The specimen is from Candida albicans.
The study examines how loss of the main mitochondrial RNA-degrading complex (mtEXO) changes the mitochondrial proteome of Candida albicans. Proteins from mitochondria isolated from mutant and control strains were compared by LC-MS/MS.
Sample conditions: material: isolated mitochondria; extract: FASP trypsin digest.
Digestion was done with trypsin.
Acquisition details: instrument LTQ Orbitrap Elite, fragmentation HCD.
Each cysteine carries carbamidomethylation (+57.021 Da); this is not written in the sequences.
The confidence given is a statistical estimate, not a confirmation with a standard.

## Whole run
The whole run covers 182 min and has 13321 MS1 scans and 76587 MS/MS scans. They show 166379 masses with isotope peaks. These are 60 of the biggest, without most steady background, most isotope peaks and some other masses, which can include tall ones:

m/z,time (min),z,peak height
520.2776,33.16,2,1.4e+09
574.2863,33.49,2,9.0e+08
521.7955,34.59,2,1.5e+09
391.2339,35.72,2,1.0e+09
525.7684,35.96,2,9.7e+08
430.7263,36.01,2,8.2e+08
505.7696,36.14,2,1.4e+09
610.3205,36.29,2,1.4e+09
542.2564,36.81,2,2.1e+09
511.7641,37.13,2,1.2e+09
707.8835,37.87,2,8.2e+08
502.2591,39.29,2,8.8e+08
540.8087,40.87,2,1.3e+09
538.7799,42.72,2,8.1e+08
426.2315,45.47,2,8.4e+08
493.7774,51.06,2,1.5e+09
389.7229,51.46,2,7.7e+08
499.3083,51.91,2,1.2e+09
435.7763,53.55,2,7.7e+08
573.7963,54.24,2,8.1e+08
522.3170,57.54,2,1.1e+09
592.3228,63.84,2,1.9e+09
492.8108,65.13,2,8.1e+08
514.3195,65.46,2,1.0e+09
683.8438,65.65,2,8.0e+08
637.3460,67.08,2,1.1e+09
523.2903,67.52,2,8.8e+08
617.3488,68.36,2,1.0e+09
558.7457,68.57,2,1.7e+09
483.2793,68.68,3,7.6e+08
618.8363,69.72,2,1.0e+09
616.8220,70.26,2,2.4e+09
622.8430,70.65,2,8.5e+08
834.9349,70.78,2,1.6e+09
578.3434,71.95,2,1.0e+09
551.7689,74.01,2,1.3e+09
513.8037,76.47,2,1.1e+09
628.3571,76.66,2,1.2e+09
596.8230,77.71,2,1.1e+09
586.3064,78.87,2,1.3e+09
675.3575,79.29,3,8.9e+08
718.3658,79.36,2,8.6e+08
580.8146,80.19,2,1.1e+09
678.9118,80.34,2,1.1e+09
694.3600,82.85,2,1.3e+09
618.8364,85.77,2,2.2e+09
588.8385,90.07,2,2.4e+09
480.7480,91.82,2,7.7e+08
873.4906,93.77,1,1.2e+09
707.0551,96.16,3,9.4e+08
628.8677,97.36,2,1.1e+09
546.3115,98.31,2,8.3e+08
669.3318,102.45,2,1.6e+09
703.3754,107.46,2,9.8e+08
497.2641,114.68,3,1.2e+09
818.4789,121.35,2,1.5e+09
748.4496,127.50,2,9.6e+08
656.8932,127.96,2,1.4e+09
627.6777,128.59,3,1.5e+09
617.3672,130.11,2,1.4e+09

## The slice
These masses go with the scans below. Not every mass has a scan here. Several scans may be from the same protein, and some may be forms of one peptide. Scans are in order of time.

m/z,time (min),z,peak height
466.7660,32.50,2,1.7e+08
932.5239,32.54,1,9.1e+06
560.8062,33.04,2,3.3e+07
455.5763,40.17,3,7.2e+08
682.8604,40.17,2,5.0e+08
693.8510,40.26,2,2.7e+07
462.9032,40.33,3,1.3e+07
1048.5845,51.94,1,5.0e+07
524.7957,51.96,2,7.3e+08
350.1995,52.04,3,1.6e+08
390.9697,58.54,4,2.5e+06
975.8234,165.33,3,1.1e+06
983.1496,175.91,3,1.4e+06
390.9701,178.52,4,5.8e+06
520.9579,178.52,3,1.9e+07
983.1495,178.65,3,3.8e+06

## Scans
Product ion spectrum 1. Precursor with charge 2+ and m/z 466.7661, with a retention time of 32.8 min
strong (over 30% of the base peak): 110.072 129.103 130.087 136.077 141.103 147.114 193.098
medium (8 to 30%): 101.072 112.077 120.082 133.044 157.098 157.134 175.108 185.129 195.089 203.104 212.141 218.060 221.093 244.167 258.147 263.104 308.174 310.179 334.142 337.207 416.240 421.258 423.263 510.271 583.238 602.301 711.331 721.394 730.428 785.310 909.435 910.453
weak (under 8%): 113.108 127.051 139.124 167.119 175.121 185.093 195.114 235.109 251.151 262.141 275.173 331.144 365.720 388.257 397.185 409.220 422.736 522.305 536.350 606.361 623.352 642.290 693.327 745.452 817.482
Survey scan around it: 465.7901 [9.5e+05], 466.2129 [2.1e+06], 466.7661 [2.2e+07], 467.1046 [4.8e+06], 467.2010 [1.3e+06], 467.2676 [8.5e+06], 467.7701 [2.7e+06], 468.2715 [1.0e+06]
Possible identities:
* TTGHLIYK | 0.99
Source protein: Elongation factor 1-alpha 1 (TEF1, P0CY35)
Peaks accounted for:
110.072 Imm-H
129.103 y1-H2O
130.087 y1-NH3
136.077 Imm-Y
147.114 y1
175.108 a2
185.093 b2-H2O
203.104 b2
308.174 internal GHL
310.179 y2
337.207 y5²⁺
365.720 y6²⁺
397.185 b4
409.220 internal TGHL
416.240 y7²⁺
421.258 internal GHLI
423.263 y3
510.271 b5
536.350 y4
623.352 b6
730.428 y6

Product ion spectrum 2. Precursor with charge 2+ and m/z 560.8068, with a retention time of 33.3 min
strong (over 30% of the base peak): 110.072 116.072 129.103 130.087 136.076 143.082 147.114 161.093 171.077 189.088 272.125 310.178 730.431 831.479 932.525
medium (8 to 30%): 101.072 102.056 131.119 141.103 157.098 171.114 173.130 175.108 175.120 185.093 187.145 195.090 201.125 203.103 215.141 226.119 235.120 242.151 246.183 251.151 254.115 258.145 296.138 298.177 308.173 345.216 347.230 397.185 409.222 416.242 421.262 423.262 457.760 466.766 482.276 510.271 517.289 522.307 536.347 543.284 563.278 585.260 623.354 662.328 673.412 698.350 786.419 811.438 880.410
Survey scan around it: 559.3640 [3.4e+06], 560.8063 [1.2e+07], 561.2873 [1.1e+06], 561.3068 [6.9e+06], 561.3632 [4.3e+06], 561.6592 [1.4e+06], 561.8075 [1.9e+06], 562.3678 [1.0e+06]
Against scan 1, the neutral mass is about 188.08 Da heavier. The peaks in common include scan 1's y1, y2, y3, y4, y6 and y7²⁺. Moved by the same mass: scan 1's b4 to 585.260 (b6 here), b5 to 698.350 (b7 here), b6 to 811.438 (b8 here).
Possible identities:
* STTTGHLIYK | 0.99
Source protein: Elongation factor 1-alpha 1 (TEF1, P0CY35)
Peaks accounted for:
110.072 Imm-H
129.103 y1-H2O
130.087 y1-NH3
136.076 Imm-Y
147.114 y1
161.093 a2
171.077 b2-H2O
175.108 internal TT-CO
185.093 internal TT-H2O
189.088 b2
195.090 internal GH
203.103 internal TT
251.151 internal HL
272.125 b3-H2O
296.138 internal TGH
308.173 internal GHL
310.178 y2
397.185 internal TTGH
409.222 internal TGHL
416.242 y7²⁺
423.262 y3
457.760 y8-H2O²⁺
466.766 y8²⁺
517.289 y9²⁺
536.347 y4
585.260 b6
673.412 y5
698.350 b7
730.431 y6
811.438 b8
831.479 y7
932.525 y8

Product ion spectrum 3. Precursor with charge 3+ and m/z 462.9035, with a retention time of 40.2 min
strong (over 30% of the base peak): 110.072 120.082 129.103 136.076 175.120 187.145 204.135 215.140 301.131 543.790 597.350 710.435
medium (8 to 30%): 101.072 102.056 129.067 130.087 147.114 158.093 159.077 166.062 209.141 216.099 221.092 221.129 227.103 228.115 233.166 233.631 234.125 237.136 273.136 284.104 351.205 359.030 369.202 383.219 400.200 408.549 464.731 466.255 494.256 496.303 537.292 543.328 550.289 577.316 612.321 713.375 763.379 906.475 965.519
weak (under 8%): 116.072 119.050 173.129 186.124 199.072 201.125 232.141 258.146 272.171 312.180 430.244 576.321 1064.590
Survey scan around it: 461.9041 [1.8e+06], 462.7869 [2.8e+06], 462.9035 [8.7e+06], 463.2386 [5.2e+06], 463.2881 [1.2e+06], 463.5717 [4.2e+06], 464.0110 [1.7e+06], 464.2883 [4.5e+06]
Possible identities:
* YHVTVIDAPGHR and a sodium ion in place of a proton (+21.982 Da), position not fixed by the fragments | 0.90
Source protein: Elongation factor 1-alpha 1 (TEF1, P0CY35)
Peaks accounted for:
110.072 Imm-H
136.076 Imm-Y
158.093 y1-NH3
175.120 y1
233.631 y4²⁺
273.136 a2
301.131 b2
312.180 y2
369.202 y3
400.200 b3
408.549 y11³⁺
466.255 y4
494.256 y9²⁺
537.292 y5
543.790 y10²⁺
612.321 y11²⁺

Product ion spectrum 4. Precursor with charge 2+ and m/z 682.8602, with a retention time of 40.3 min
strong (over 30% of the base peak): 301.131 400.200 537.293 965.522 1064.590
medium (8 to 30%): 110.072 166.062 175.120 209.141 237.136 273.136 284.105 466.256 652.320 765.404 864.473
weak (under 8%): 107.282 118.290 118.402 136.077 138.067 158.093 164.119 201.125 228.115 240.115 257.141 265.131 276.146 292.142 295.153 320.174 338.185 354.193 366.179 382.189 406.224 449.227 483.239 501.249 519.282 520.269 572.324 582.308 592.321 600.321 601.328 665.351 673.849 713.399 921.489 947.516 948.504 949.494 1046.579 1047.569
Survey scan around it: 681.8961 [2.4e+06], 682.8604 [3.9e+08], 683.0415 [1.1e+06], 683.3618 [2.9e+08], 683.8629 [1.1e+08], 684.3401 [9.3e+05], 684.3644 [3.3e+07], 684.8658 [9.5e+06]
Against scan 3, the neutral mass is about 21.98 Da lighter. Shared peaks include that scan's b2, b3, y1, y4 and y5. Moved by the same mass, divided by the ion's charge: scan 3's y11²⁺ to 601.328.
Possible identities:
* YHVTVIDAPGHR | 0.99
Source protein: Elongation factor 1-alpha 1 (TEF1, P0CY35)
Peaks accounted for:
110.072 Imm-H
136.077 Imm-Y
158.093 y1-NH3
175.120 y1
201.125 internal VT
209.141 internal HV-CO
237.136 internal HV
273.136 a2
292.142 internal PGH
295.153 y2-NH3
301.131 b2
320.174 internal HVT-H2O
338.185 internal HVT
382.189 b3-H2O
400.200 b3
449.227 y4-NH3
466.256 y4
483.239 b4-H2O
501.249 b4
520.269 y5-NH3
537.293 y5
572.324 a5
582.308 b5-H2O
592.321 y11-H2O²⁺
600.321 b5
601.328 y11²⁺
652.320 y6
713.399 b6
765.404 y7
864.473 y8
947.516 y9-H2O
948.504 y9-NH3
965.522 y9
1046.579 y10-H2O
1047.569 y10-NH3
1064.590 y10

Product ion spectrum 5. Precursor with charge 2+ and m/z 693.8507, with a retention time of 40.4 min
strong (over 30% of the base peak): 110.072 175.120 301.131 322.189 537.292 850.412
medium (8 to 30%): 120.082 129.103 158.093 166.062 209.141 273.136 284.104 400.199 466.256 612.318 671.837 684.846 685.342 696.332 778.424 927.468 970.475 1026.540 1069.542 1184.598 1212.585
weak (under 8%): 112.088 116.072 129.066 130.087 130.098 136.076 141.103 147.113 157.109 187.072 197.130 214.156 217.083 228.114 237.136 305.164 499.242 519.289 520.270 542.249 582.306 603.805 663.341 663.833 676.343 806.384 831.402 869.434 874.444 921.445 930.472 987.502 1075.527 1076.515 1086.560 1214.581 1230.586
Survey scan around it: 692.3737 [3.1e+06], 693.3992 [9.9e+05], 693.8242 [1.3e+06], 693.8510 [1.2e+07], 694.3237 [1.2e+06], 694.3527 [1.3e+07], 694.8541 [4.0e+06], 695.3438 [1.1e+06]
The same neutral mass as scan 3, at another charge and at about the same time. The peaks in common include that scan's b2, b3, y1, y4, y5 and y11²⁺.
Possible identities:
* YHVTVIDAPGHR with a sodium ion in place of a proton (+21.982 Da); the site is not settled | 0.90
Source protein: Elongation factor 1-alpha 1 (TEF1, P0CY35)
Peaks accounted for:
110.072 Imm-H
112.088 Imm-R-NH3
136.076 Imm-Y
157.109 y1-H2O
158.093 y1-NH3
175.120 y1
209.141 internal HV-CO
237.136 internal HV
273.136 a2
301.131 b2
400.199 b3
466.256 y4
520.270 y5-NH3
537.292 y5
582.306 b5-H2O
603.805 y11-NH3²⁺
612.318 y11²⁺
684.846 p-H2O²⁺
685.342 p-NH3²⁺
850.412 b7
869.434 y8-NH3
921.445 b8
970.475 y9-NH3
987.502 y9
1069.542 y10-NH3
1075.527 b10
1086.560 y10
1212.585 b11

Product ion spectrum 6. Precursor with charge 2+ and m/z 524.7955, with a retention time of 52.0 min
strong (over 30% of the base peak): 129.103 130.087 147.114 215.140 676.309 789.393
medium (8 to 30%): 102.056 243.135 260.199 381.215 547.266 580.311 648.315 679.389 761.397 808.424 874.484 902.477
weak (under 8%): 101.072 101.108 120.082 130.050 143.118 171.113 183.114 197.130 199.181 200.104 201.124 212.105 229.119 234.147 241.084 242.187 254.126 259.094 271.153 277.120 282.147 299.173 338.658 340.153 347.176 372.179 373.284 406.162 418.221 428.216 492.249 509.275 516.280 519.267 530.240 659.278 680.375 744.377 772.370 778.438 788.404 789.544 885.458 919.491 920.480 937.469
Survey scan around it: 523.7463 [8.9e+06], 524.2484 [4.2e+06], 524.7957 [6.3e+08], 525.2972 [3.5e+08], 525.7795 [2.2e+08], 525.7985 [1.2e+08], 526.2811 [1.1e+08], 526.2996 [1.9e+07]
Possible identities:
* NRFEEIIK | 0.99
Source protein: Elongation factor 1-alpha 1 (TEF1, P0CY35)
Peaks accounted for:
101.108 Imm-K
102.056 Imm-E
120.082 Imm-F
129.103 y1-H2O
130.087 y1-NH3
147.114 y1
215.140 internal EI-CO
241.084 internal EE-H2O
242.187 y2-H2O
243.135 internal EI
254.126 b2-NH3
259.094 internal EE
260.199 y2
271.153 b2
277.120 internal FE
338.658 b5²⁺
372.179 internal EEI
373.284 y3
406.162 internal FEE
418.221 b3
516.280 p-NH3²⁺
519.267 a4
530.240 b4-NH3
547.266 b4
648.315 a5
659.278 b5-NH3
676.309 b5
761.397 a6
772.370 b6-NH3
778.438 y6
789.393 b6
874.484 a7
885.458 b7-NH3
902.477 b7

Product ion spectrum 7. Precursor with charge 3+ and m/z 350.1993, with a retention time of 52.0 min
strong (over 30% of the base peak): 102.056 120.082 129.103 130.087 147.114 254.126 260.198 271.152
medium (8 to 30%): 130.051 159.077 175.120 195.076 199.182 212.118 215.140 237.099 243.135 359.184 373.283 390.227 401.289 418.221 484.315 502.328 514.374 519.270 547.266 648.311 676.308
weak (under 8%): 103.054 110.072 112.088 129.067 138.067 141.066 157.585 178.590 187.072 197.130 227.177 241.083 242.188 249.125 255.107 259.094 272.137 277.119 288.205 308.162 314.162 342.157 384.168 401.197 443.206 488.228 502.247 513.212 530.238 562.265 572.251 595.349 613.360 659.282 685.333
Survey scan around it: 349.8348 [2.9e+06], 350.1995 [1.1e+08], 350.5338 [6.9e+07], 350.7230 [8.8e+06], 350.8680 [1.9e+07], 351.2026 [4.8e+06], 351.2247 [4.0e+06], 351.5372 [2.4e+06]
Same neutral mass as scan 6, at another charge and at about the same time. Shared peaks include scan 6's b2, b3, b4, b5, y1, y2 and y3.
Possible identities:
* NRFEEIIK | 0.99
Source protein: Elongation factor 1-alpha 1 (TEF1, P0CY35)
Peaks accounted for:
102.056 Imm-E
112.088 Imm-R-NH3
120.082 Imm-F
129.103 y1-H2O
130.087 y1-NH3
147.114 y1
199.182 internal II-CO
215.140 internal EI-CO
227.177 internal II
241.083 internal EE-H2O
242.188 y2-H2O
243.135 internal EI
249.125 internal FE-CO
254.126 b2-NH3
259.094 internal EE
260.198 y2
271.152 b2
277.119 internal FE
373.283 y3
390.227 a3
401.197 b3-NH3
418.221 b3
484.315 y4-H2O
502.328 y4
519.270 a4
530.238 b4-NH3
547.266 b4
562.265 internal RFEE
613.360 y5-H2O
648.311 a5
659.282 b5-NH3
676.308 b5

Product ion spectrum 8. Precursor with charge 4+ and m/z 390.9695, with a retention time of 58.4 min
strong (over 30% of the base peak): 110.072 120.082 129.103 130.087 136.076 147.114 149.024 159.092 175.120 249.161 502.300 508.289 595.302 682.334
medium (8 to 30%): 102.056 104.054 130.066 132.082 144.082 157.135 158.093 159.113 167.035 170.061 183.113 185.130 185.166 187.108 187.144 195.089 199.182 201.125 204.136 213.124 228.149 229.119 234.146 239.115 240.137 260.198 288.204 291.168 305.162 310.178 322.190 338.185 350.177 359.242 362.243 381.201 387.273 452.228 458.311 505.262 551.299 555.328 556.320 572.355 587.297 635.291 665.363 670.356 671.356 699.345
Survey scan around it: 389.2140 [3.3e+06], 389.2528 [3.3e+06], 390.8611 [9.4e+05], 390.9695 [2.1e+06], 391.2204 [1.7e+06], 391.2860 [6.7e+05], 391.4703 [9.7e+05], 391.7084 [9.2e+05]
Possible identities:
* THVNVVVIGHVDSGK | 0.99
Source protein: Elongation factor 1-alpha 1 (TEF1, P0CY35)
Peaks accounted for:
110.072 Imm-H
129.103 y1-H2O
130.087 y1-NH3
147.114 y1
187.108 y2-NH3
195.089 y4-NH3²⁺
204.136 y2
239.115 b2
291.168 y3
338.185 b3
350.177 y7²⁺
452.228 b4
505.262 y5
551.299 b5
555.328 y11²⁺
699.345 y7

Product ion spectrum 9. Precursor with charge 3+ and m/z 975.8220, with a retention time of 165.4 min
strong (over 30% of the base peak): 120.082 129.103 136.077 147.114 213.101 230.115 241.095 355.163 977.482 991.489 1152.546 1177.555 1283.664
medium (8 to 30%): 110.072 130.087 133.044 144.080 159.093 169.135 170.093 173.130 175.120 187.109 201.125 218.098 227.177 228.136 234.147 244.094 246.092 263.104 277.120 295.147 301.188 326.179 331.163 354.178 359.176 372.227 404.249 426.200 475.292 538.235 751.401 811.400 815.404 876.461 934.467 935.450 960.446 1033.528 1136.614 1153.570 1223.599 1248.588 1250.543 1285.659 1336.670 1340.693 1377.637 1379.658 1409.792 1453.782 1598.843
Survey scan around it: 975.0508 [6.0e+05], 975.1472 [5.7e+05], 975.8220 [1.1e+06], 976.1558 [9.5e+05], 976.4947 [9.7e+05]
Possible identities:
* NMITGTSQADCAILIIAGGTGEFEAGISK | 0.90
Source protein: Elongation factor 1-alpha 1 (TEF1, P0CY35)
Peaks accounted for:
120.082 Imm-F
129.103 y1-H2O
130.087 y1-NH3
133.044 Imm-C(cam)
147.114 y1
218.098 a2
234.147 y2
246.092 b2
359.176 b3
404.249 y4
475.292 y5
751.401 y7
1152.546 y12
1223.599 y13
1336.670 y14
1340.693 y27²⁺

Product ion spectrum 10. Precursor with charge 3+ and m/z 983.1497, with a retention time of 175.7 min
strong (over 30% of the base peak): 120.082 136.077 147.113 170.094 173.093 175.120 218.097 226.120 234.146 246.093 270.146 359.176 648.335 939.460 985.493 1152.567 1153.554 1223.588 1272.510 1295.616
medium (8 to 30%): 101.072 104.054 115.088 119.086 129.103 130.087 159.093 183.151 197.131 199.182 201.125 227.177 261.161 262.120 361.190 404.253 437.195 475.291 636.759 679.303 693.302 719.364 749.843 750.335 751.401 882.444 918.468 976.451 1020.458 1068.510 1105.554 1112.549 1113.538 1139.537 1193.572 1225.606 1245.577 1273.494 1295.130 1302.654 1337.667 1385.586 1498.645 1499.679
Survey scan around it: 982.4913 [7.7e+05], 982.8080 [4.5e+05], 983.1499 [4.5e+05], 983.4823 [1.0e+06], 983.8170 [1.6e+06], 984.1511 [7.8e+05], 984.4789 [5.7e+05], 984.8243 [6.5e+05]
Possible identities:
* NMITGTSQADCAILIIAGGTGEFEAGISK with a sodium ion in place of a proton (+21.982 Da); the site is not settled | 0.40
Source protein: Elongation factor 1-alpha 1 (TEF1, P0CY35), if the peptide is right
Peaks accounted for:
101.072 Imm-Q
104.054 Imm-M
120.082 Imm-F
129.103 y1-H2O
130.087 y1-NH3
147.113 y1
218.097 a2
234.146 y2
246.093 b2
359.176 b3
404.253 y4
475.291 y5
751.401 y7
1113.538 y22-NH3²⁺
1152.567 y12
1223.588 y13
1272.510 b12
1295.130 y26²⁺
1385.586 b13

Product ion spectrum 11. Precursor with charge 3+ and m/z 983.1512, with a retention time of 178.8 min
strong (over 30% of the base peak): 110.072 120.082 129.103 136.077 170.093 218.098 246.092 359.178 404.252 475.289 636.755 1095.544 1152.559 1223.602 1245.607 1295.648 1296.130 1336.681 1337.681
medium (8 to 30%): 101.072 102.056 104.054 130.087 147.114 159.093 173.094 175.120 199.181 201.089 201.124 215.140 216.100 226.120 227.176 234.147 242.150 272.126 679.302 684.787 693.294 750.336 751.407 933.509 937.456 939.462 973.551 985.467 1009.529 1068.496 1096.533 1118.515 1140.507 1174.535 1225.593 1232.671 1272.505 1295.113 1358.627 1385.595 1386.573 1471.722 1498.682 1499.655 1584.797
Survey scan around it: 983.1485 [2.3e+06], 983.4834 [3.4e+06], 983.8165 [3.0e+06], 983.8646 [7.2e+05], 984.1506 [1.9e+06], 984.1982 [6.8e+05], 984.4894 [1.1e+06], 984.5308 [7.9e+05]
Compared with scan 9, this peptide measures about 21.99 Da heavier. The peaks in common include scan 9's y1, y2, y4, y5, y7, y12, y13 and y14.
Possible identities:
* NMITGTSQADCAILIIAGGTGEFEAGISK and a sodium ion in place of a proton (+21.982 Da), position not fixed by the fragments | 0.90
Source protein: Elongation factor 1-alpha 1 (TEF1, P0CY35)
Peaks accounted for:
101.072 Imm-Q
102.056 Imm-E
104.054 Imm-M
120.082 Imm-F
129.103 y1-H2O
130.087 y1-NH3
147.114 y1
173.094 internal EA-CO
199.181 internal IL-CO
201.089 internal EA
201.124 internal IS
215.140 internal IT
216.100 internal SQ
218.098 a2
227.176 internal IL
234.147 y2
242.150 internal IAG
246.092 b2
359.178 b3
404.252 y4
475.289 y5
751.407 y7
937.456 y9
1095.544 y11
1152.559 y12
1223.602 y13
1272.505 b12
1295.113 y26²⁺
1336.681 y14
1337.681 y14 13C
1385.595 b13
1498.682 b14

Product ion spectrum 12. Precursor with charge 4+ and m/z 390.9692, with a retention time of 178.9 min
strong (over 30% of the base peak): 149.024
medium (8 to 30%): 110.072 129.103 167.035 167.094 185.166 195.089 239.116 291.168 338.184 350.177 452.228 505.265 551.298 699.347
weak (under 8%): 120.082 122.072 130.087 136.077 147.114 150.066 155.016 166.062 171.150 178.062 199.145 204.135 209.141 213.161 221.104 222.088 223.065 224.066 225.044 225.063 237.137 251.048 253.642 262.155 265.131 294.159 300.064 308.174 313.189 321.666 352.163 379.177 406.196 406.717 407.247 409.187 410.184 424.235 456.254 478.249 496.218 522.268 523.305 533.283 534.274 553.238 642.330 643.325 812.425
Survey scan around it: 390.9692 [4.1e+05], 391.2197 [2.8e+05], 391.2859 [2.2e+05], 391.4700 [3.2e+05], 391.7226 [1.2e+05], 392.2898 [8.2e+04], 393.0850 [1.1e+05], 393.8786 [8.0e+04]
The same precursor as scan 8, but 120 min later. Shared peaks include scan 8's b4, b5, y1, y2, y3, y5, y7 and y7²⁺.
Possible identities:
* THVNVVVIGHVDSGK | 0.99
Source protein: Elongation factor 1-alpha 1 (TEF1, P0CY35)
Peaks accounted for:
110.072 Imm-H
129.103 y1-H2O
130.087 y1-NH3
147.114 y1
171.150 internal VV-CO
185.166 internal VI-CO
195.089 y4-NH3²⁺
199.145 internal VV
204.135 y2
209.141 internal HV-CO
213.161 internal VI
221.104 b2-H2O
237.137 internal HV
239.116 b2
291.168 y3
294.159 internal GHV
308.174 internal IGH
313.189 internal VNV
321.666 y6²⁺
338.184 b3
350.177 y7²⁺
352.163 internal HVD
406.196 y4
406.717 y8²⁺
409.187 internal GHVD
424.235 b12³⁺
452.228 b4
456.254 y9²⁺
505.265 y5
523.305 a5
533.283 b5-H2O
534.274 b5-NH3
551.298 b5
642.330 y6
699.347 y7
812.425 y8

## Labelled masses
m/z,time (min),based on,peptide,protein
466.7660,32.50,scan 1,TTGHLIYK,TEF1
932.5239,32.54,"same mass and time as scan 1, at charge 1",TTGHLIYK,TEF1
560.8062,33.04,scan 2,STTTGHLIYK,TEF1
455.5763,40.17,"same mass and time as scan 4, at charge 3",YHVTVIDAPGHR,TEF1
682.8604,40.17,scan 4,YHVTVIDAPGHR,TEF1
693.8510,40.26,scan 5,"YHVTVIDAPGHR and a sodium ion in place of a proton (+21.982 Da), position not fixed by the fragments",TEF1
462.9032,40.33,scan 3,YHVTVIDAPGHR + a sodium ion in place of a proton (+21.982 Da) (site open),TEF1
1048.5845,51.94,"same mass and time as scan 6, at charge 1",NRFEEIIK,TEF1
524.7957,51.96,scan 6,NRFEEIIK,TEF1
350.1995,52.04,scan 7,NRFEEIIK,TEF1
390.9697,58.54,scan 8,THVNVVVIGHVDSGK,TEF1
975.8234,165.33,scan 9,NMITGTSQADCAILIIAGGTGEFEAGISK,TEF1
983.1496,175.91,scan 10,"NMITGTSQADCAILIIAGGTGEFEAGISK and a sodium ion in place of a proton (+21.982 Da), position not fixed by the fragments (only a guess)","TEF1, if the peptide is right"
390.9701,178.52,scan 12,THVNVVVIGHVDSGK,TEF1
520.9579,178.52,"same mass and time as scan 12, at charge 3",THVNVVVIGHVDSGK,TEF1
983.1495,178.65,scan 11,NMITGTSQADCAILIIAGGTGEFEAGISK with a sodium ion in place of a proton (+21.982 Da); the site is not settled,TEF1

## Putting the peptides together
- Scans 1, 2, 3, 4, 5, 6, 7, 8, 9, 11 and 12: 6 peptides of Elongation factor 1-alpha 1 (TEF1, P0CY35). These scans cover residues 6-30, 85-96, 101-129 and 163-170 of its 458 residues. Scan 10 may belong here too.